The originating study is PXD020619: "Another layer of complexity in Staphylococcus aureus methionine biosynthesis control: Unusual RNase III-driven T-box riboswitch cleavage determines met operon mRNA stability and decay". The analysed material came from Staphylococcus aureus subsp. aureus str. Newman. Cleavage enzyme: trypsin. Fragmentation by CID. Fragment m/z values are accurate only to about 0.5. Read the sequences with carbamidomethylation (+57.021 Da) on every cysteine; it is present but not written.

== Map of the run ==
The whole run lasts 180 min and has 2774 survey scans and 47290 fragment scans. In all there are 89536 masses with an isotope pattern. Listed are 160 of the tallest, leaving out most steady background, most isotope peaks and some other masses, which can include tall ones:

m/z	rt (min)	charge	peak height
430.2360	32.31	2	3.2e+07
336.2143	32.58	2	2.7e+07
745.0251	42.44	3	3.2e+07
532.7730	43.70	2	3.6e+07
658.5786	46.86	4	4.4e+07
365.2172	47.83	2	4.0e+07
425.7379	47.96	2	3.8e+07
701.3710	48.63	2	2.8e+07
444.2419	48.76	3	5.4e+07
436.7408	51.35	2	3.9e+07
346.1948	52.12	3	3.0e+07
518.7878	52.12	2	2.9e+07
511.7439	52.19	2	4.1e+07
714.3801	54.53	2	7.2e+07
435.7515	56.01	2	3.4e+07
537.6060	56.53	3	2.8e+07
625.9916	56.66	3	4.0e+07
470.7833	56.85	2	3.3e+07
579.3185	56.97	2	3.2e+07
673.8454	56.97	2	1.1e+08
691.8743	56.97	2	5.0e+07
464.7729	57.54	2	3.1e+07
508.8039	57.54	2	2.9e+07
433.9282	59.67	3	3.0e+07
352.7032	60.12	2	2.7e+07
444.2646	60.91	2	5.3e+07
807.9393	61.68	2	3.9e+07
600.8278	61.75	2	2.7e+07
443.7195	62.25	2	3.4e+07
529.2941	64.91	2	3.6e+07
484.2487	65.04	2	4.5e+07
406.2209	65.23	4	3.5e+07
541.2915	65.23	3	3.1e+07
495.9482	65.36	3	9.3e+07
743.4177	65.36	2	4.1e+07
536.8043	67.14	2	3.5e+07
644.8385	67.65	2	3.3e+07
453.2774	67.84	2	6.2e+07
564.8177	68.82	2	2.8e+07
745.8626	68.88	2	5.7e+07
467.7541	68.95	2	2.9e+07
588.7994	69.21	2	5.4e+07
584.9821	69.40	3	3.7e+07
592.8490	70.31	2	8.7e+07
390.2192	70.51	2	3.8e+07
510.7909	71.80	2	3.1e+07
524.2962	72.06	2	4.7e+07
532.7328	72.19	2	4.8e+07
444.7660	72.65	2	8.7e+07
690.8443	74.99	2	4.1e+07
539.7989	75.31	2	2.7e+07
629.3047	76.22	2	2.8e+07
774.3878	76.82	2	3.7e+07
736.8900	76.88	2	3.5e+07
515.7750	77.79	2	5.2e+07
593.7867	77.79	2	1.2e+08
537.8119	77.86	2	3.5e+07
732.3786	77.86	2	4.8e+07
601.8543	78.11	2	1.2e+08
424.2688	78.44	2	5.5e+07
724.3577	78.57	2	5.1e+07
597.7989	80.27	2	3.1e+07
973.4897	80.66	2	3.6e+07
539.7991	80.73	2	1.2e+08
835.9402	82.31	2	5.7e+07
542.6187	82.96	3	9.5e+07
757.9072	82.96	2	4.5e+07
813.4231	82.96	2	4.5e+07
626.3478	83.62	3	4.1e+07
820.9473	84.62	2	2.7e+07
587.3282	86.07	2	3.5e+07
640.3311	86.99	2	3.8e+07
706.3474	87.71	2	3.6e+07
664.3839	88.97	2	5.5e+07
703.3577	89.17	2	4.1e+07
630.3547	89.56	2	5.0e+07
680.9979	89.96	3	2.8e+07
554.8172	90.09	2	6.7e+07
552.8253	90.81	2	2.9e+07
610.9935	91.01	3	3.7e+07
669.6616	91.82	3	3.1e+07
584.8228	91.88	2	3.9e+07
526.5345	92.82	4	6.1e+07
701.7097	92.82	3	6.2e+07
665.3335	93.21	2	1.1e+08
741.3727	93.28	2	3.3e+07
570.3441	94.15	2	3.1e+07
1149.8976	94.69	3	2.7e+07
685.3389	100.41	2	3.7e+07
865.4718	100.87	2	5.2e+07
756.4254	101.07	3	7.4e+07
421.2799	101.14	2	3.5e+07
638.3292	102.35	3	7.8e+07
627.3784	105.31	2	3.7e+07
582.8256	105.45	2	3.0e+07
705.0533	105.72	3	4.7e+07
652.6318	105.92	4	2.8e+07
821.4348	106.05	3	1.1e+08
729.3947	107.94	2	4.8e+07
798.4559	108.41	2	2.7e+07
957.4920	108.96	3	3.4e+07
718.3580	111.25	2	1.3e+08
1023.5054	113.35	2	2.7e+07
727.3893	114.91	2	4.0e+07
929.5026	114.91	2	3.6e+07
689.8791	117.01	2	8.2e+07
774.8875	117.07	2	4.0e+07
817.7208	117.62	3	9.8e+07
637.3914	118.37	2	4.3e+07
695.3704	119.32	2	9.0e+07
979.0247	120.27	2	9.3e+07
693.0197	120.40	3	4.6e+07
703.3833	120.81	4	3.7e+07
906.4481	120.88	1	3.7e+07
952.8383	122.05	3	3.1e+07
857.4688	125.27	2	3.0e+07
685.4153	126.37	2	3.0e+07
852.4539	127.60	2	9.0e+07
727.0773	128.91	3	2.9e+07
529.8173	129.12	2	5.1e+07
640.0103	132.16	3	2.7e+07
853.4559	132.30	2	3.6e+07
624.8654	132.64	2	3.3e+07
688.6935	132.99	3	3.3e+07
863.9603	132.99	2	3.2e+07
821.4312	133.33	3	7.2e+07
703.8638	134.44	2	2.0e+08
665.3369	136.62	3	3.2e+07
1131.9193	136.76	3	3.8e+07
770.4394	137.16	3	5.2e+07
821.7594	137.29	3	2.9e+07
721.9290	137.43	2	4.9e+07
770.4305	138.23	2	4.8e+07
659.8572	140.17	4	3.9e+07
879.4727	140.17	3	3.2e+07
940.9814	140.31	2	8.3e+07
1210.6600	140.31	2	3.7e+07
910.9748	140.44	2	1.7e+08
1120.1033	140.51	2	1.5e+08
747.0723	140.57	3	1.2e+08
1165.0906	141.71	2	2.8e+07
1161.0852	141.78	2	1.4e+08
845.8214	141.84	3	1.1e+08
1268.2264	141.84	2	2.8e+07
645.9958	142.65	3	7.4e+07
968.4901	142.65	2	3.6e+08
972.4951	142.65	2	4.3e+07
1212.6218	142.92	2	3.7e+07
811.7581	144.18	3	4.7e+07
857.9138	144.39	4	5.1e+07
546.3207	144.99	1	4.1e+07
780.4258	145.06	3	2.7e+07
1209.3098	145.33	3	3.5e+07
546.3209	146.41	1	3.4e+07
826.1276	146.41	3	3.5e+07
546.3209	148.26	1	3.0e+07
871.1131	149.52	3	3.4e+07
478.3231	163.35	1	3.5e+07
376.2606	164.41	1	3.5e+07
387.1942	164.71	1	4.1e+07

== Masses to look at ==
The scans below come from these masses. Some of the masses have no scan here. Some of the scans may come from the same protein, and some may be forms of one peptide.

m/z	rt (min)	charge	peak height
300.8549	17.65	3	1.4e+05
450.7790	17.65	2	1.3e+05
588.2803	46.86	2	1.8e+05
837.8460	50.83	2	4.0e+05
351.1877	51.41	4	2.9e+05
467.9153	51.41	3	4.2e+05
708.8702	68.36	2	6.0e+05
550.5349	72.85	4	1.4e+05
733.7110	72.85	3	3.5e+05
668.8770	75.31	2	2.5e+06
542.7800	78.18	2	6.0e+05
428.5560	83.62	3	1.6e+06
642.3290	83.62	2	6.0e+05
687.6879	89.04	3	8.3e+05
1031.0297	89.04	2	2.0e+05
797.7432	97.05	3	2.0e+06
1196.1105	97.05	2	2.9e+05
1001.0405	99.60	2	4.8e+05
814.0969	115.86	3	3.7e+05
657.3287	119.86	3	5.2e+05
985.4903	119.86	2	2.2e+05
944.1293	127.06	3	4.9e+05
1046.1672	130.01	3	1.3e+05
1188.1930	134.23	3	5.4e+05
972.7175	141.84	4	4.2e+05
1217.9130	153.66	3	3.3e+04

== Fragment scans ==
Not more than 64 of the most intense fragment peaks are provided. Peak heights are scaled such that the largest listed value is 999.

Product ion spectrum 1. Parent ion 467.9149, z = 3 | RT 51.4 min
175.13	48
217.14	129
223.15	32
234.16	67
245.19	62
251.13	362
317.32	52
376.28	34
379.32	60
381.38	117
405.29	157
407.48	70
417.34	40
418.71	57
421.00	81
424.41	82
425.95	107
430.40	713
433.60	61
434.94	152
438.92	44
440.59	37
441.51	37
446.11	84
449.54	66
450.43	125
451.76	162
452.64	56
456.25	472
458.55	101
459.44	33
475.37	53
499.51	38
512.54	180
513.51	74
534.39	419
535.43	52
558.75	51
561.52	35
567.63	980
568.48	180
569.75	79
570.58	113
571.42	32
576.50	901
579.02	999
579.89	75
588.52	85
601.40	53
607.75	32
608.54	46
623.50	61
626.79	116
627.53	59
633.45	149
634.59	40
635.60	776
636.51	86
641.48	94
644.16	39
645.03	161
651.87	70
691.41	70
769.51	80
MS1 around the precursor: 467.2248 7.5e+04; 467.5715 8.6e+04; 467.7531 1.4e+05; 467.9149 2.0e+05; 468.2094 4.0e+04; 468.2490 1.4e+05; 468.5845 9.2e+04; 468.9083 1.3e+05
Matched peaks: 175.13 (y1 +R) | 405.29 (y3 +MV) | 534.39 (y4 +E) | 633.45 (y5 +V) | 317.32 (y5 2+) | 381.38 (y6 2+ +K) | 438.92 (y7 2+ +D) | 512.54 (y8 2+ +F) | 576.50 (y9 2+ +Q) | 645.03 (y10 2+ +H) | 251.13 (b2 +LH) | 379.32 (b3 +Q) | 641.48 (b5 +FD) | 769.51 (b6 +K) | 434.94 (b7 2+ +V) | 499.51 (b8 2+ +E) | 425.95 (b7-H2O 2+) | 535.43 (y4 iso1) | 634.59 (y5 iso1)
Possible identities:
#1 LHQFDKVEMVR (99%)

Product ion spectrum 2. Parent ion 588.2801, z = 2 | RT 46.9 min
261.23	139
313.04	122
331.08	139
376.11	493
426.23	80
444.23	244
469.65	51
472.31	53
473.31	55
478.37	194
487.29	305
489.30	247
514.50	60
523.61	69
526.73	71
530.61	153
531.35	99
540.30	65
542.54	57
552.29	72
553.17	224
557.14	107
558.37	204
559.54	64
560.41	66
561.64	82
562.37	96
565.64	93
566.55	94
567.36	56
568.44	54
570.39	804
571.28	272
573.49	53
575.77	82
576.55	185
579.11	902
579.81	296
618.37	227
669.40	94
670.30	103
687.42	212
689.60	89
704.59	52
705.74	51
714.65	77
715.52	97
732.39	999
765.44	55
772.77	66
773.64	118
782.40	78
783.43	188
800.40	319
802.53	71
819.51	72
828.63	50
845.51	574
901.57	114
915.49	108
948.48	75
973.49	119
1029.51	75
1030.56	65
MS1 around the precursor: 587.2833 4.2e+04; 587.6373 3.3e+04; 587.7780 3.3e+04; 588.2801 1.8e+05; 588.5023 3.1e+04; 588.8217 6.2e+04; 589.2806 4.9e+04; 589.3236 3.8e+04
Matched peaks: 261.23 (y2 +NK) | 376.11 (y3 +D) | 489.30 (y4 +I) | 618.37 (y5 +E) | 732.39 (y6 +N) | 845.51 (y7 +L) | 973.49 (y8 +Q) | 487.29 (y8 2+) | 331.08 (b3 +DSQ) | 444.23 (b4 +L) | 558.37 (b5 +N) | 687.42 (b6 +E) | 800.40 (b7 +I) | 915.49 (b8 +D) | 1029.51 (b9 +N) | 472.31 (y4-NH3) | 426.23 (b4-H2O) | 540.30 (b5-H2O) | 669.40 (b6-H2O) | 670.30 (b6-NH3) | 782.40 (b7-H2O) | 783.43 (b7-NH3) | 579.11 (precursor-H2O 2+) | 559.54 (b5 iso1)
Possible identities:
#1 DSQLNEIDNK (99%)

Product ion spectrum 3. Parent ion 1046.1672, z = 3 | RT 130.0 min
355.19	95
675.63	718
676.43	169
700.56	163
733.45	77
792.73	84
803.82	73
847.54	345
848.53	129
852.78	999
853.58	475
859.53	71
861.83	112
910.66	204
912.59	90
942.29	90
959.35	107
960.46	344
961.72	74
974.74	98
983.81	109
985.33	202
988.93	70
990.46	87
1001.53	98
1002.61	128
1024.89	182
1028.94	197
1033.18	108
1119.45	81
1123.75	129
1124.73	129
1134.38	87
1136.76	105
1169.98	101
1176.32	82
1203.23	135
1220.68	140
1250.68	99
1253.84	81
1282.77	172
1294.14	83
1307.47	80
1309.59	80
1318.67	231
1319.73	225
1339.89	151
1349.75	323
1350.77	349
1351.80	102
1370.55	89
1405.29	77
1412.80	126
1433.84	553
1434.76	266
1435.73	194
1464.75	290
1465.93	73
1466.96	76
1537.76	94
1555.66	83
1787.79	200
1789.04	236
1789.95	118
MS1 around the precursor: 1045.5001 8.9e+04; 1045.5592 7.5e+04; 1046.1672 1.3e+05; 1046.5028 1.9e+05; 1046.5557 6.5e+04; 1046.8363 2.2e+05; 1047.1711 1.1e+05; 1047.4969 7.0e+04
Matched peaks: 700.56 (y5) | 847.54 (y6 +F) | 960.46 (y7 +I) | 1123.75 (y8 +Y) | 1349.75 (y10 +PE) | 675.63 (y10 2+) | 1464.75 (y11 +D) | 803.82 (y13 2+ +AA) | 852.78 (y14 2+ +P) | 959.35 (y16 2+ +VD) | 1033.18 (y17 2+ +F) | 1134.38 (y19 2+ +MA) | 733.45 (b7) | 1001.53 (b9 +HM) | 1318.67 (b12 +AFV) | 1433.84 (b13 +D) | 1787.79 (b17) | 1136.76 (b21-H2O 2+) | 848.53 (y6 iso1) | 1319.73 (b12 iso1) | 1434.76 (b13 iso1) | 1465.93 (y11 iso1)
Possible identities:
#1 ALEFNGTHMAFVDPAADPEYIFYAYKR (99%)

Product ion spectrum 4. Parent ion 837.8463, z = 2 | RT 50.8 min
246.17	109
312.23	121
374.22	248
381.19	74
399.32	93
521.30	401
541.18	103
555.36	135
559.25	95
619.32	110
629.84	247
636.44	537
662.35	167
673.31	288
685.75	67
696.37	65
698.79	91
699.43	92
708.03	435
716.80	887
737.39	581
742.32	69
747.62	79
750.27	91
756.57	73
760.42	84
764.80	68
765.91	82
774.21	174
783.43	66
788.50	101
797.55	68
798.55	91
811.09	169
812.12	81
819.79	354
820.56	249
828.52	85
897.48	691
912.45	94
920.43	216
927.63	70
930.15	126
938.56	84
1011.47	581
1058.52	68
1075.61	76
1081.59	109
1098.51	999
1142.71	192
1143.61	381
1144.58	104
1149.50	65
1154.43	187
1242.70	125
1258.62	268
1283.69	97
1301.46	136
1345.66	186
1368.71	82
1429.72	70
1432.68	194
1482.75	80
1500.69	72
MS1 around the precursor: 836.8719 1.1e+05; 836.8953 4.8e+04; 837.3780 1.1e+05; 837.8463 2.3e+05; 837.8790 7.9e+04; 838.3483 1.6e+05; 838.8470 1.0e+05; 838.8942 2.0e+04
Matched peaks: 246.17 (y2 +AR) | 374.22 (y3 +Q) | 521.30 (y4 +F) | 636.44 (y5 +D) | 737.39 (y6 +T) | 897.48 (y7 +C) | 1011.47 (y8 +N) | 1098.51 (y9 +S) | 1258.62 (y10 +C) | 629.84 (y10 2+) | 1345.66 (y11 +S) | 673.31 (y11 2+) | 1432.68 (y12 +S) | 716.80 (y12 2+) | 1154.43 (b10) | 1301.46 (b11 +F) | 1429.72 (b12 +Q) | 1500.69 (b13 +A) | 619.32 (y5-NH3) | 708.03 (y12-H2O 2+) | 312.23 (b3-H2O) | 399.32 (b4-H2O) | 559.25 (b5-H2O) | 760.42 (b7-H2O) | 920.43 (b8-H2O)
Possible identities:
#1 EISSCSNCTDFQAR (99%)

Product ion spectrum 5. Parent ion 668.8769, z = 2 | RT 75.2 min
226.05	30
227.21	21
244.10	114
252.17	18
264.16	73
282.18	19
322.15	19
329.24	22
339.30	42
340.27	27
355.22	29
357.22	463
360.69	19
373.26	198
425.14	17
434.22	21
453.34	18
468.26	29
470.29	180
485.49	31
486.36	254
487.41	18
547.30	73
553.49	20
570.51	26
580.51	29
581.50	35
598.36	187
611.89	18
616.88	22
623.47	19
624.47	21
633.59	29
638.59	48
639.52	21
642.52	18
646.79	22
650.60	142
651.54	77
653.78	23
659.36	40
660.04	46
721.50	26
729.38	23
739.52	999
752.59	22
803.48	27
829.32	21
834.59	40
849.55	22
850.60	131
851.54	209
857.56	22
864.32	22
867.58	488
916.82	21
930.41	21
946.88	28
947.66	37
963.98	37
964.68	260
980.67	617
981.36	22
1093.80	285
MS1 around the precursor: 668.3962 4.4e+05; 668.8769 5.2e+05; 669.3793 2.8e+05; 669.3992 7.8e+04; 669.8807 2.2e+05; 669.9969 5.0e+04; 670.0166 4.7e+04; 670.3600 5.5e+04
Matched peaks: 373.26 (y3 +PEK) | 486.36 (y4 +L) | 739.52 (y7 +PGV) | 867.58 (y8 +Q) | 980.67 (y9 +I) | 1093.80 (y10 +I) | 244.10 (b2 +NE) | 357.22 (b3 +I) | 470.29 (b4 +I) | 598.36 (b5 +Q) | 752.59 (b7 +PG) | 851.54 (b8 +V) | 964.68 (b9 +L) | 355.22 (y3-H2O) | 468.26 (y4-H2O) | 624.47 (y6-H2O) | 721.50 (y7-H2O) | 849.55 (y8-H2O) | 850.60 (y8-NH3) | 339.30 (b3-H2O) | 453.34 (b4-NH3) | 580.51 (b5-H2O) | 581.50 (b5-NH3) | 834.59 (b8-NH3) | 947.66 (b9-NH3) | 329.24 (a3) | 660.04 (precursor-H2O 2+) | 487.41 (y4 iso1)
Possible identities:
#1 NEIIQPGVLPEK (99%)

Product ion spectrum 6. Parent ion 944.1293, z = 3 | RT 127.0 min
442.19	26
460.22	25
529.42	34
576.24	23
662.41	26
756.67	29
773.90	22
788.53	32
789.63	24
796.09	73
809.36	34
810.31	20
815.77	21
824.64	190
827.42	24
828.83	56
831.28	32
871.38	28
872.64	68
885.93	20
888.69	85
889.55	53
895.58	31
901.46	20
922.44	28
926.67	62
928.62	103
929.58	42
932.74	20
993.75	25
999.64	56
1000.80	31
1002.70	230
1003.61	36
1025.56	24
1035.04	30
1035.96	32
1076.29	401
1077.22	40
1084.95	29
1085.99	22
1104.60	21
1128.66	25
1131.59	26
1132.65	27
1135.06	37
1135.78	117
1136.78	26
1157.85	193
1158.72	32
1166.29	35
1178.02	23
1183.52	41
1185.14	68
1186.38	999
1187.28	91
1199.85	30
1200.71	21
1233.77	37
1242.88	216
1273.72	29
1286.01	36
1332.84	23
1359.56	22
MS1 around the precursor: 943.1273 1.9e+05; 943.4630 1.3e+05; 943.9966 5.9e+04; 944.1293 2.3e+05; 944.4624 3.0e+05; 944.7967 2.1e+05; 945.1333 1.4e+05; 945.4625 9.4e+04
Matched peaks: 796.09 (y14 2+) | 824.64 (y15 2+ +G) | 888.69 (y16 2+ +E) | 1002.70 (y18 2+ +LN) | 1076.29 (y19 2+ +F) | 1157.85 (y20 2+ +Y) | 1186.38 (y21 2+ +G) | 1242.88 (y22 2+ +I) | 460.22 (b5) | 827.42 (b8 +GYF) | 1183.52 (b11 +LNE) | 1185.14 (b22 2+) | 442.19 (b5-H2O) | 809.36 (b8-H2O) | 922.44 (b9-H2O) | 810.31 (b8-H2O iso1)
Possible identities:
#1 AGSMIGYFLNEGPVTNFEQANKSDLK (90%)

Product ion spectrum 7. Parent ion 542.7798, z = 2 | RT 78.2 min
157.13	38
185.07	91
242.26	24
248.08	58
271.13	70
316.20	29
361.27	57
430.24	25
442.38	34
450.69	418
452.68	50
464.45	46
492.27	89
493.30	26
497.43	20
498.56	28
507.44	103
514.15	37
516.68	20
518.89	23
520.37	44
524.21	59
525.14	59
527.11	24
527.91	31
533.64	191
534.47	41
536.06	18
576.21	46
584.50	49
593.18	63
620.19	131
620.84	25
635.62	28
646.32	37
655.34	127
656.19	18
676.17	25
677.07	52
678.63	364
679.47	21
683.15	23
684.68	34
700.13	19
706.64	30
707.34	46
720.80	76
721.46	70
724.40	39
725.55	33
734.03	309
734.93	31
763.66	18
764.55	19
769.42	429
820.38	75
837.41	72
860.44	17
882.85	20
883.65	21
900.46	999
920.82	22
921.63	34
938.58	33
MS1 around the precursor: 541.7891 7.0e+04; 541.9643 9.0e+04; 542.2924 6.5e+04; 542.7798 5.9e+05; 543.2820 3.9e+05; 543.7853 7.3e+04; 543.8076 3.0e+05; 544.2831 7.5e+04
Matched peaks: 248.08 (y2 +TK) | 361.27 (y3 +I) | 492.27 (y4 +M) | 655.34 (y5 +Y) | 769.42 (y6 +N) | 900.46 (y7 +M) | 450.69 (y7 2+) | 507.44 (y8 2+ +L) | 185.07 (b2 +AL) | 316.20 (b3 +M) | 430.24 (b4 +N) | 593.18 (b5 +Y) | 724.40 (b6 +M) | 837.41 (b7 +I) | 938.58 (b8 +T) | 576.21 (b5-NH3) | 707.34 (b6-NH3) | 820.38 (b7-NH3) | 157.13 (a2) | 533.64 (precursor-H2O 2+) | 493.30 (y4 iso1) | 656.19 (y5 iso1)
Possible identities:
#1 ALMNYMITK (99%)

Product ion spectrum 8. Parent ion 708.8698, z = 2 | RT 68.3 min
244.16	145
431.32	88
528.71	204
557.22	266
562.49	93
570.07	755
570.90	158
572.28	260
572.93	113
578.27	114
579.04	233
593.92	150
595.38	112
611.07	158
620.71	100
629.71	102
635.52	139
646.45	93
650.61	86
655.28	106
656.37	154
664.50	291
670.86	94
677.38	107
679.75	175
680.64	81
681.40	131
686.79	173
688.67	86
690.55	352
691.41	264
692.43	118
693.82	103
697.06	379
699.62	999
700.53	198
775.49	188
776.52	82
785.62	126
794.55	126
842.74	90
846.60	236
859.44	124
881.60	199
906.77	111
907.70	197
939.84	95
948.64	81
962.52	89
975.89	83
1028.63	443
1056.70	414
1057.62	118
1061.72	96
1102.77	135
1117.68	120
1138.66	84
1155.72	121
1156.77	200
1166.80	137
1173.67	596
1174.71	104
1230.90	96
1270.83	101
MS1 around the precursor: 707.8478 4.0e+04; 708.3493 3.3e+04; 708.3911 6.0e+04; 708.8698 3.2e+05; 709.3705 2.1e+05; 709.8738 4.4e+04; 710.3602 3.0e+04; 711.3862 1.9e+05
Matched peaks: 244.16 (y2 +PK) | 794.55 (y7) | 881.60 (y8 +S) | 1028.63 (y9 +F) | 1156.77 (y10 +Q) | 635.52 (y11 2+ +I) | 1102.77 (b9) | 1173.67 (b10 +A) | 1270.83 (b11 +P) | 1138.66 (y10-H2O) | 570.07 (y10-H2O 2+) | 1155.72 (b10-H2O) | 595.38 (a5) | 699.62 (precursor-H2O 2+) | 1174.71 (b10 iso1)
Possible identities:
#1 FIQFSDHNIAPK (99%)

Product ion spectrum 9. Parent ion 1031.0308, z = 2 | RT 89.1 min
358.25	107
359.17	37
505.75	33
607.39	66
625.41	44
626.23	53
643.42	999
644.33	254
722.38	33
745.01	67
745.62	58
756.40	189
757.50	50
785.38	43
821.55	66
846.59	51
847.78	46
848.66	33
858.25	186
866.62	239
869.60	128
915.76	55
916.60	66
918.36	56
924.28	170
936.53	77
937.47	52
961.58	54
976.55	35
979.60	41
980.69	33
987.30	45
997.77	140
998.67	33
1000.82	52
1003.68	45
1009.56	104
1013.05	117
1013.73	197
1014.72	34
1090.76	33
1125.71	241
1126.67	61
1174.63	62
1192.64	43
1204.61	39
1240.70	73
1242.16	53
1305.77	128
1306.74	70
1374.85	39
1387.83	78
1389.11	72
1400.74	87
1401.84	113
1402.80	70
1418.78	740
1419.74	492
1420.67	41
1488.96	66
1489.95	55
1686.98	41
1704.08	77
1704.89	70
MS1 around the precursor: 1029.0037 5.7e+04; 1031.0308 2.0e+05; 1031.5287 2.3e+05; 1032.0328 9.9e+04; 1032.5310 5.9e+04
Matched peaks: 358.25 (y3 +PNK) | 643.42 (y6 +PST) | 756.40 (y7 +L) | 869.60 (y8 +L) | 997.77 (y9 +Q) | 1125.71 (y10 +K) | 1240.70 (y11 +D) | 1387.83 (y12 +F) | 1488.96 (y13 +T) | 745.01 (y13 2+) | 866.62 (y15 2+ +QD) | 924.28 (y16 2+ +D) | 821.55 (b7) | 936.53 (b8 +D) | 1192.64 (b10 +KQ) | 1305.77 (b11 +L) | 1418.78 (b12 +L) | 625.41 (y6-H2O) | 979.60 (y9-H2O) | 918.36 (b8-H2O) | 1174.63 (b10-H2O) | 1400.74 (b12-H2O) | 1401.84 (b12-NH3) | 1686.98 (b15-NH3) | 359.17 (y3 iso1) | 644.33 (y6 iso1) | 757.50 (y7 iso1) | 937.47 (b8 iso1) | 998.67 (y9 iso1) | 1126.67 (y10 iso1) | 1306.74 (b11 iso1) | 1402.80 (b12-NH3 iso1) | 1419.74 (b12 iso1) | 1489.95 (y13 iso1)
Possible identities:
#1 TLDQDTFDKQLLPSTPNK (99%)

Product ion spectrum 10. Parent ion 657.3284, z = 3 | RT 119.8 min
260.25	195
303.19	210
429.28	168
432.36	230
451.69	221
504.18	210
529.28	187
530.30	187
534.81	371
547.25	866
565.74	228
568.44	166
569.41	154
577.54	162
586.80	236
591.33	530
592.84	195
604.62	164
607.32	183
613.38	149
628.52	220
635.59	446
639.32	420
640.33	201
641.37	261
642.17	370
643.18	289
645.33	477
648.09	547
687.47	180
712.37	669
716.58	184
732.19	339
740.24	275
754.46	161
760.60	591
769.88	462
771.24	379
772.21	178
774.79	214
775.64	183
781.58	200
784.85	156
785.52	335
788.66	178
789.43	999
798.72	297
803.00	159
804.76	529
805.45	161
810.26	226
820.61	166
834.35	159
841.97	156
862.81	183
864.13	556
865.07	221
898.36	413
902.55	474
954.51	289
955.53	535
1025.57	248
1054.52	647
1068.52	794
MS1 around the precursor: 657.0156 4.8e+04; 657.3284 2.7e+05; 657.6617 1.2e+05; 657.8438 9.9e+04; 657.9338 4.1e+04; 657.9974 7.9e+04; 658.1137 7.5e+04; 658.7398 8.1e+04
Matched peaks: 303.19 (y2 +QR) | 432.36 (y3 +E) | 547.25 (y4 +D) | 789.43 (y6 +EL) | 902.55 (y7 +L) | 841.97 (y14 2+) | 955.53 (b9) | 1068.52 (b10 +I) | 534.81 (b10 2+) | 591.33 (b11 2+ +L) | 712.37 (b13 2+ +EL) | 769.88 (b14 2+ +D) | 898.36 (b16 2+ +EQ) | 529.28 (y4-H2O) | 530.30 (y4-NH3)
Possible identities:
#1 GDDPKVVDEILELDEQR (99%)

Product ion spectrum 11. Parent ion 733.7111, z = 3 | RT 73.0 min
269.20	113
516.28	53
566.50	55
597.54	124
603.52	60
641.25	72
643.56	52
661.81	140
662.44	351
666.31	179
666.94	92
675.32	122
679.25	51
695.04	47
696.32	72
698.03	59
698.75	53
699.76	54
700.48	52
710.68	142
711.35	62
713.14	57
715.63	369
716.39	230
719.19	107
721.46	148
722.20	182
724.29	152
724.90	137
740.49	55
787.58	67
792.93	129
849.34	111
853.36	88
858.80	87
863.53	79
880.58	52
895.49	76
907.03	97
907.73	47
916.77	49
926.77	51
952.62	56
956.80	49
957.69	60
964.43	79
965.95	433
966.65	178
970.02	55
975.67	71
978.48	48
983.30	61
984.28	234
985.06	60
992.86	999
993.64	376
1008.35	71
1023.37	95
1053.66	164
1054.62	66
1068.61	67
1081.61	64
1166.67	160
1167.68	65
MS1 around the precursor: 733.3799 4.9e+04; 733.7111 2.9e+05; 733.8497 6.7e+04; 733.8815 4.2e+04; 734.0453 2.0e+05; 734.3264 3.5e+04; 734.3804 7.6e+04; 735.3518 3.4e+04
Matched peaks: 269.20 (y2 +NK(+8.01)) | 740.49 (y6) | 853.36 (y7 +L) | 1068.61 (y9 +SQ) | 724.90 (y12 2+ +EK(+8.01)D) | 792.93 (y13 2+ +K(+8.01)) | 849.34 (y14 2+ +I) | 907.03 (y15 2+ +D) | 992.86 (y17 2+ +GD) | 662.44 (y17 3+) | 880.58 (b8) | 566.50 (b10 2+ +K(+8.01)D) | 787.58 (b14 2+) | 965.95 (b17 2+ +EID) | 1023.37 (b18 2+ +N) | 721.46 (b13-H2O 2+)
Possible identities:
#1 TLGDDIK(+8.01)EK(+8.01)DSQLNEIDNK(+8.01) (99%)

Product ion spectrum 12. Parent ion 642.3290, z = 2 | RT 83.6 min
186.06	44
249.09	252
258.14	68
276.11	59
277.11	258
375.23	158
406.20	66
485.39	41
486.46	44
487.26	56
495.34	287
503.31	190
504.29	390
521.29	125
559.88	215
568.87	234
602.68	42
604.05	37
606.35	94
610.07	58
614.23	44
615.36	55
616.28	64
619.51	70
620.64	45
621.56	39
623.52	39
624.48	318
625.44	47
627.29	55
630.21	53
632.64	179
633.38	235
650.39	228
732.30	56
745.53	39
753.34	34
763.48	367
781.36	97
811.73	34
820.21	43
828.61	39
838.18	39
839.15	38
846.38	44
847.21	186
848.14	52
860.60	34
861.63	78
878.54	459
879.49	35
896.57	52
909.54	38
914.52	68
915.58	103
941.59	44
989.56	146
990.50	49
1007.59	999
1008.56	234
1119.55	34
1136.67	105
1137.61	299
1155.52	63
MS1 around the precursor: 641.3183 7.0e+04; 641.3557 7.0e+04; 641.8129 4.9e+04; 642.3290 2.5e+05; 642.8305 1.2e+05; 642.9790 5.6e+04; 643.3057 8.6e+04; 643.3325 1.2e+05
Matched peaks: 276.11 (y2 +EK) | 375.23 (y3 +V) | 503.31 (y4 +K) | 650.39 (y5 +F) | 763.48 (y6 +L) | 878.54 (y7 +D) | 1007.59 (y8 +E) | 504.29 (y8 2+) | 1136.67 (y9 +E) | 568.87 (y9 2+) | 277.11 (b2 +FE) | 406.20 (b3 +E) | 521.29 (b4 +D) | 781.36 (b6 +LF) | 909.54 (b7 +K) | 1008.56 (b8 +V) | 1137.61 (b9 +E) | 258.14 (y2-H2O) | 485.39 (y4-H2O) | 745.53 (y6-H2O) | 860.60 (y7-H2O) | 989.56 (y8-H2O) | 495.34 (y8-H2O 2+) | 559.88 (y9-H2O 2+) | 616.28 (b5-H2O) | 249.09 (a2) | 606.35 (a5) | 753.34 (a6) | 879.49 (y7 iso1)
Possible identities:
#1 FEEDLFKVEK (99%)

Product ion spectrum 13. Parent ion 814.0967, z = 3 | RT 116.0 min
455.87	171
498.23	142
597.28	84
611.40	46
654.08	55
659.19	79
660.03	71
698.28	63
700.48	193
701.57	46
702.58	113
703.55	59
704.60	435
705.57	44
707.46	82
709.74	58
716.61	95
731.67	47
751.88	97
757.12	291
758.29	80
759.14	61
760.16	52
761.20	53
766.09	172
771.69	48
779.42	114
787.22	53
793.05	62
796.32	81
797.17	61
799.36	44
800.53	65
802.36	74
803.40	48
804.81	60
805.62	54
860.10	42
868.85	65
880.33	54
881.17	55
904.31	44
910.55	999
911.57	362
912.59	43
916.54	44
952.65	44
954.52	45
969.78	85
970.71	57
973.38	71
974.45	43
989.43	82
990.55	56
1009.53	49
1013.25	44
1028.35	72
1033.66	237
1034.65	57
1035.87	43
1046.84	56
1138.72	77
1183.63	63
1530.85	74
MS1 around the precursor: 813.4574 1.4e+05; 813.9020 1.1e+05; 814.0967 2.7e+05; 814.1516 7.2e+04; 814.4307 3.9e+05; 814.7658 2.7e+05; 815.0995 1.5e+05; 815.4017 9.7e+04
Matched peaks: 700.48 (y5) | 910.55 (y7 +PL) | 455.87 (y7 2+) | 1138.72 (y9 +EV) | 704.60 (y12 2+ +PTA) | 761.20 (y13 2+ +I) | 1033.66 (b9) | 716.61 (b13 2+) | 1530.85 (b14 +V) | 766.09 (b14 2+) | 707.46 (b13-H2O 2+) | 757.12 (b14-H2O 2+) | 969.78 (b18-H2O 2+ or y17-NH3 2+) | 701.57 (y5 iso1) | 911.57 (y7 iso1) | 1034.65 (b9 iso1)
Possible identities:
#1 VEKEGLYTIPTAEVPLTNFYR (90%)

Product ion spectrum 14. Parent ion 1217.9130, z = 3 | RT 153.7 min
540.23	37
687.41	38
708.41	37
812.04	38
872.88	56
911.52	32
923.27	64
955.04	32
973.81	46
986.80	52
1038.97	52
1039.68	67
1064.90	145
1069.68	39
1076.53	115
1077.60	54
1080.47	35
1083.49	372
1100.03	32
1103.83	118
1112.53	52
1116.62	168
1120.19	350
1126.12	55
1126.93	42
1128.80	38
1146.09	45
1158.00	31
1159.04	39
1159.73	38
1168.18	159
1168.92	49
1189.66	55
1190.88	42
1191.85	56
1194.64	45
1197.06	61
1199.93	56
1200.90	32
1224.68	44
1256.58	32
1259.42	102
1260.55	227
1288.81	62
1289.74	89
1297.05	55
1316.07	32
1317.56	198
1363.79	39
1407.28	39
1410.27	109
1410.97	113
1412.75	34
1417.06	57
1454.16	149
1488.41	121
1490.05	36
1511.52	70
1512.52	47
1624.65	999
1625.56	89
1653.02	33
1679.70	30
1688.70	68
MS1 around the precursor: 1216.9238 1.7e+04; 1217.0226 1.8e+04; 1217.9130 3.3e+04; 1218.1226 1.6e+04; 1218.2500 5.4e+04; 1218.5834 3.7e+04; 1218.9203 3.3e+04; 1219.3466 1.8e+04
Matched peaks: 923.27 (y16 2+) | 973.81 (y17 2+ +T) | 1103.83 (y19 2+ +EM) | 1168.18 (y20 2+ +E) | 1224.68 (y21 2+ +L) | 1410.27 (y24 2+ +WNA) | 1454.16 (y25 2+ +S) | 1511.52 (y26 2+ +D) | 1624.65 (y28 2+ +PE) | 1083.49 (y28 3+) | 1317.56 (b11) | 955.04 (b16 2+) | 1412.75 (y12-NH3) | 1120.19 (y29-H2O 3+) | 1116.62 (b9-NH3) | 1260.55 (b22 2+ or y22 2+)
Possible identities:
#1 FEQPEDSWNALEEMTTNAEAILEELGLPYRR (90%)

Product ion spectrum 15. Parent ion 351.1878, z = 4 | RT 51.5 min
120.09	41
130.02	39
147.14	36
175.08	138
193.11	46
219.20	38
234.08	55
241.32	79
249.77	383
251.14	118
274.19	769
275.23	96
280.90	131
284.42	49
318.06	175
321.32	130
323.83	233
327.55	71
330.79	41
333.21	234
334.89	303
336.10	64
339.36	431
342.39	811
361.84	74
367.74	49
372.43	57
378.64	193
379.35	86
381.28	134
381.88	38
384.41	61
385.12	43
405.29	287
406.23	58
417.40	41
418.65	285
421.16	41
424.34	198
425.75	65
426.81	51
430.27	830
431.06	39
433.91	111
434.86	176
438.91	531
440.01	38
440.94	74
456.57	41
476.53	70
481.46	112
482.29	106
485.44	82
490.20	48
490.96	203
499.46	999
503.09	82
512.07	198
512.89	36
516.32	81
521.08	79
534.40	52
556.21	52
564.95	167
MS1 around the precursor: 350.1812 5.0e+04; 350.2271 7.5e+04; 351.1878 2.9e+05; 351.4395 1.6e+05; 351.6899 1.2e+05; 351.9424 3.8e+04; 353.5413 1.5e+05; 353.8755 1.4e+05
Same neutral mass as scan 1, in a different charge state and at about the same time. Shared peaks include that scan's b3, b7 2+, b8 2+, y1, y3, y4, y6 2+ and y7 2+.
Matched peaks: 175.08 (y1 +R) | 274.19 (y2 +V) | 405.29 (y3 +M) | 534.40 (y4 +E) | 381.28 (y6 2+ +KV) | 438.91 (y7 2+ +D) | 251.14 (b2 +LH) | 379.35 (b3 +Q) | 321.32 (b5 2+ +FD) | 434.86 (b7 2+ +KV) | 499.46 (b8 2+ +E) | 564.95 (b9 2+ +M) | 516.32 (y4-H2O) | 120.09 (Imm-F) | 406.23 (y3 iso1)
Possible identities:
#1 LHQFDKVEMVR (99%)

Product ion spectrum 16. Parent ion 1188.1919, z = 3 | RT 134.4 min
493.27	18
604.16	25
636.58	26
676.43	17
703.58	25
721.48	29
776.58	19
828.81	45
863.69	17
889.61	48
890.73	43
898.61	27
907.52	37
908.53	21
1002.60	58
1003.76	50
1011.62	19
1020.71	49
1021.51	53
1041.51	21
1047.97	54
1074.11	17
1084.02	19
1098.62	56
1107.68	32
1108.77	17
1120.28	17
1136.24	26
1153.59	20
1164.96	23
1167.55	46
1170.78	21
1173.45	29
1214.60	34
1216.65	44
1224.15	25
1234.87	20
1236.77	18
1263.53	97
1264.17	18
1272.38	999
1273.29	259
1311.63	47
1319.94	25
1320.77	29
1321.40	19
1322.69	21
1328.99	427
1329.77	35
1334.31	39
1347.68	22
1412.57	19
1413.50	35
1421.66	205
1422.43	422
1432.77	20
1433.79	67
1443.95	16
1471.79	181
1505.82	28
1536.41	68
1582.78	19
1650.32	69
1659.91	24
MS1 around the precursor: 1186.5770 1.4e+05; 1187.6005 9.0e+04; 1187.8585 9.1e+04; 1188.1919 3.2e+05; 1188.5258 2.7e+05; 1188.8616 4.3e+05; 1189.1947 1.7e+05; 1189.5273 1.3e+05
Matched peaks: 636.58 (y5) | 1433.79 (y12) | 1041.51 (y17 2+) | 1098.62 (y18 2+ +N) | 1272.38 (y21 2+ +PSY) | 1328.99 (y22 2+ +L) | 1421.66 (y23 2+ +W) | 721.48 (b6) | 907.52 (b7 +W) | 1020.71 (b8 +L) | 703.58 (b6-H2O) | 889.61 (b7-H2O) | 1002.60 (b8-H2O) | 908.53 (b7 iso1)
Possible identities:
#1 TYDLEVWLPSYNDYKEISSCSN(+0.98)CTDFQAR (25%)
#2 TYDIEVWLPSYNDYKEISSCSN(+0.98)CTDFQAR (25%)
#3 TYDLEVWLPSYN(+0.98)DYKEISSCSNCTDFQAR (10%)
#4 TYDLEVWLPSYNDYKEISSCSNCTDFQ(+0.98)AR (5%)

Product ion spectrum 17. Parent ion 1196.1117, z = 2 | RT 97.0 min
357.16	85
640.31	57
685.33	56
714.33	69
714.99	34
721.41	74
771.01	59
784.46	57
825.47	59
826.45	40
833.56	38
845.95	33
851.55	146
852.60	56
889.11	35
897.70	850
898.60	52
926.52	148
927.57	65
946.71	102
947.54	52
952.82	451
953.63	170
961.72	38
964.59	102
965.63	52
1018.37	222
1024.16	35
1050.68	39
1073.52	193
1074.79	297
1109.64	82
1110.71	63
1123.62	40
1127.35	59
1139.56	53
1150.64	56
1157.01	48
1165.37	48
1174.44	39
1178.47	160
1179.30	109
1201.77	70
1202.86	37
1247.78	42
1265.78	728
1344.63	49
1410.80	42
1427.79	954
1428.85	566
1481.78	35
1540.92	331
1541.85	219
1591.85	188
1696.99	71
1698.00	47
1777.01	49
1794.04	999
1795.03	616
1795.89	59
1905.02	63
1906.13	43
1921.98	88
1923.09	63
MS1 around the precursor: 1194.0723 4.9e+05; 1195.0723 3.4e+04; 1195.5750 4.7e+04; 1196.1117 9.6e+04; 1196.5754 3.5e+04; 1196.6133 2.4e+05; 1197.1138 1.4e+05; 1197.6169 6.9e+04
Compared with scan 5, this peptide measures about 1054.47 Da heavier. The peaks in common include scan 5's b3, b8 and b9. Shifted by that mass: scan 5's y3 to 1427.79 (y12 here), y4 to 1540.92 (y13 here), y7 to 1794.04 (y16 here), y8 to 1921.98 (y17 here).
Matched peaks: 640.31 (y5) | 825.47 (y7 +GQ) | 926.52 (y8 +T) | 1073.52 (y9 +F) | 1201.77 (y10 +K) | 1427.79 (y12 +PE) | 714.33 (y12 2+) | 1540.92 (y13 +L) | 771.01 (y13 2+) | 1696.99 (y15 +GV) | 1794.04 (y16 +P) | 897.70 (y16 2+) | 1921.98 (y17 +Q) | 961.72 (y17 2+) | 1018.37 (y18 2+ +I) | 1074.79 (y19 2+ +I) | 357.16 (b3 +NEI) | 851.55 (b8) | 964.59 (b9 +L) | 1410.80 (y12-NH3) | 1777.01 (y16-NH3) | 1905.02 (y17-NH3) | 952.82 (y17-H2O 2+) | 833.56 (b8-H2O) | 946.71 (b9-H2O) | 826.45 (y7 iso1) | 852.60 (b8 iso1) | 927.57 (y8 iso1) | 965.63 (b9 iso1) | 1202.86 (y10 iso1) | 1428.85 (y12 iso1) | 1541.85 (y13 iso1) | 1698.00 (y15 iso1) | 1795.03 (y16 iso1) | 1906.13 (y17-NH3 iso1) | 1923.09 (y17 iso1)
Possible identities:
#1 NEIIQPGVLPEKFTGQSACFR (99%)

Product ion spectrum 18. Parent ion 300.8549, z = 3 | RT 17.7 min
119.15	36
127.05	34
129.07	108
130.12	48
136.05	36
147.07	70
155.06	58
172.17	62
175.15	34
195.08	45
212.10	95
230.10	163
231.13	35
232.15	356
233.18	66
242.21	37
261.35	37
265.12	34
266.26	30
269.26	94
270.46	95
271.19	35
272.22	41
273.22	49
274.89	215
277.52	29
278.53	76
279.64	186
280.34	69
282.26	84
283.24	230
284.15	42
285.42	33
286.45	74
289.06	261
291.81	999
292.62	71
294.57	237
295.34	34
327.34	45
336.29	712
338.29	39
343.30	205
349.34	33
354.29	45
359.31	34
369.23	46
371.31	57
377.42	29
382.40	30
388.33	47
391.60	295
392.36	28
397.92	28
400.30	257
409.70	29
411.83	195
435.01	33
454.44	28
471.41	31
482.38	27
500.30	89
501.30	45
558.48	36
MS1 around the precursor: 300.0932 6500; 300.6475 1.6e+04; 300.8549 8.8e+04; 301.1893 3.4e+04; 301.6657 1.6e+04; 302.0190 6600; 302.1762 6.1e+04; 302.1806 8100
Matched peaks: 147.07 (y1 +K) | 471.41 (y4 +KPV) | 336.29 (y6 2+ +IS) | 400.30 (y7 2+ +Q) | 230.10 (b2 +TQ) | 129.07 (y1-H2O) | 212.10 (b2-H2O) | 279.64 (b5 2+ or y5 2+) | 343.30 (y3 or b3)
Possible identities:
#1 TQISKPVK (99%)

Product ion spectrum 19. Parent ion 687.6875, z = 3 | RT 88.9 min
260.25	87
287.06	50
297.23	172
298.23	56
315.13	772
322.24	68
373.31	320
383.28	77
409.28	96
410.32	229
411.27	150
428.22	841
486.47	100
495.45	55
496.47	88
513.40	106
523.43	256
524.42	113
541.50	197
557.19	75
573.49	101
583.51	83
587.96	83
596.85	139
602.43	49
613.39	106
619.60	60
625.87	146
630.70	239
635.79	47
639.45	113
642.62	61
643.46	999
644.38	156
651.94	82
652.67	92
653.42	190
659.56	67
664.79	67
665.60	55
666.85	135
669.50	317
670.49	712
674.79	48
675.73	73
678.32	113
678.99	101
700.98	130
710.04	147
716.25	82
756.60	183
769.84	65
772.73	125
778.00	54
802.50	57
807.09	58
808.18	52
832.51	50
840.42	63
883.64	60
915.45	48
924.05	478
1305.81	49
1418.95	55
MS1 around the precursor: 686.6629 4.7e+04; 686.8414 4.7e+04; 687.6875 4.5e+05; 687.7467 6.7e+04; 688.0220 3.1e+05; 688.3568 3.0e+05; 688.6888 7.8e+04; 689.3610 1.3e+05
The same neutral mass as scan 9, at another charge and at about the same time. The peaks in common include that scan's b11, b12, y6, y7 and y16 2+.
Matched peaks: 643.46 (y6) | 322.24 (y6 2+) | 756.60 (y7 +L) | 924.05 (y16 2+) | 573.49 (b5) | 596.85 (b10 2+) | 1305.81 (b11 +L) | 653.42 (b11 2+) | 1418.95 (b12 +L) | 710.04 (b12 2+) | 587.96 (b10-H2O 2+) | 700.98 (b12-H2O 2+) | 644.38 (y6 iso1)
Possible identities:
#1 TLDQDTFDKQLLPSTPNK (90%)

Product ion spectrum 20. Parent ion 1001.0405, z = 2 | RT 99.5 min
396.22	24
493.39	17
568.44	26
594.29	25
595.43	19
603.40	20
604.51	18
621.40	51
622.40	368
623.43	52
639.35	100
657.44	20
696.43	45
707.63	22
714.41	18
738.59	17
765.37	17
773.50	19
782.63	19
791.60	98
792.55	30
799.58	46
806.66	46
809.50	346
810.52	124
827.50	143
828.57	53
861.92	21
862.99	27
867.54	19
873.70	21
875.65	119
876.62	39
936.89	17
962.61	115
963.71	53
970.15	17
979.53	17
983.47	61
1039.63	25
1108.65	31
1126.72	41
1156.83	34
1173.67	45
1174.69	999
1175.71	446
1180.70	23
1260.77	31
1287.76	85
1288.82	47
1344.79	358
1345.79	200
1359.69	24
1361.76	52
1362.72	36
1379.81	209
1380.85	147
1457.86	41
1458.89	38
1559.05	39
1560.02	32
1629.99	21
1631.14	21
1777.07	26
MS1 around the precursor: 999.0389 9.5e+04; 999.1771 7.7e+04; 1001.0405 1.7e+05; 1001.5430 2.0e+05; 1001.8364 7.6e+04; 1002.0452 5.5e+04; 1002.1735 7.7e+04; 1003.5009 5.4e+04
Matched peaks: 396.22 (y4) | 622.40 (y6 +PE) | 875.65 (y9 +PGV) | 962.61 (y10 +S) | 1174.69 (y12 +PD) | 1287.76 (y13 +L) | 1344.79 (y14 +G) | 1457.86 (y15 +L) | 1559.05 (y16 +T) | 1629.99 (y17 +A) | 657.44 (b8) | 714.41 (b9 +G) | 827.50 (b10 +L) | 1039.63 (b12 +PD) | 1126.72 (b13 +S) | 1379.81 (b16 +PGV) | 639.35 (b8-H2O) | 696.43 (b9-H2O) | 809.50 (b10-H2O) | 1108.65 (b13-H2O) | 1361.76 (b16-H2O) | 799.58 (a10) | 623.43 (y6 iso1) | 810.52 (b10-H2O iso1) | 828.57 (b10 iso1) | 876.62 (y9 iso1) | 963.71 (y10 iso1) | 1175.71 (y12 iso1) | 1288.82 (y13 iso1) | 1345.79 (y14 iso1) | 1362.72 (b16-H2O iso1) | 1380.85 (b16 iso1) | 1560.02 (y16 iso1) | 1631.14 (y17 iso1)
Possible identities:
#1 AGSGVATLGLPDSPGVPEGIAK(+8.01) (99%)

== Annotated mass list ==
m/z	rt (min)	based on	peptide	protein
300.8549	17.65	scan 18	TQISKPVK	serS
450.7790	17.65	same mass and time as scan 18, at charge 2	TQISKPVK	serS
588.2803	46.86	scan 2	DSQLNEIDNK	serS
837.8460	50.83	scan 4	EISSCSNCTDFQAR	serS
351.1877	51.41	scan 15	LHQFDKVEMVR	serS
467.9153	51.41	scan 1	LHQFDKVEMVR	serS
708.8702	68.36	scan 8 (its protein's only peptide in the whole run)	FIQFSDHNIAPK	zinT (rests on one peptide)
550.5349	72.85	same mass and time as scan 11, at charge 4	TLGDDIK(+8.01)EK(+8.01)DSQLNEIDNK(+8.01)	serS
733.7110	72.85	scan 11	TLGDDIK(+8.01)EK(+8.01)DSQLNEIDNK(+8.01)	serS
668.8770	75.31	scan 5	NEIIQPGVLPEK	serS
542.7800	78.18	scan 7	ALMNYMITK	serS
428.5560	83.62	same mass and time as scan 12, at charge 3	FEEDLFKVEK	serS
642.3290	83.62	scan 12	FEEDLFKVEK	serS
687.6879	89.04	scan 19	TLDQDTFDKQLLPSTPNK	qoxA
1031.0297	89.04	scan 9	TLDQDTFDKQLLPSTPNK	qoxA
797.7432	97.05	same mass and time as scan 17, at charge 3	NEIIQPGVLPEKFTGQSACFR	serS
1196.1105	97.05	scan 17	NEIIQPGVLPEKFTGQSACFR	serS
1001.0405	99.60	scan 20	AGSGVATLGLPDSPGVPEGIAK(+8.01)	hemL1
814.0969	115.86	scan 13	VEKEGLYTIPTAEVPLTNFYR	serS
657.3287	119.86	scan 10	GDDPKVVDEILELDEQR	serS
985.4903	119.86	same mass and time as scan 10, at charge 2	GDDPKVVDEILELDEQR	serS
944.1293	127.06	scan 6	AGSMIGYFLNEGPVTNFEQANKSDLK	hemL1
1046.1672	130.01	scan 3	ALEFNGTHMAFVDPAADPEYIFYAYKR	qoxA
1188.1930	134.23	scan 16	TYDLEVWLPSYNDYKEISSCSN(+0.98)CTDFQAR (only a guess)	serS, if the peptide is right
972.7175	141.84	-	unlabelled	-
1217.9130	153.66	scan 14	FEQPEDSWNALEEMTTNAEAILEELGLPYRR	serS

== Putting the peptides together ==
- Scans 1, 2, 4, 5, 7, 10, 11, 12, 13, 14, 15, 17 and 18: 12 peptides of Serine--tRNA ligase (serS, A6QD48). These scans cover residues 22-38, 78-96, 176-184, 214-262, 278-319, 349-362 and 421-428 of its 428 residues. Scan 16 may belong here too.
- Scans 3, 9 and 19: 2 peptides of Probable quinol oxidase subunit 2 (qoxA, Q99V36). These scans cover residues 234-278 of its 366 residues.
- Scans 6 and 20: 2 peptides of Glutamate-1-semialdehyde 2,1-aminomutase 1 (hemL1, A6QHK1). These scans cover residues 155-176 and 352-377 of its 428 residues.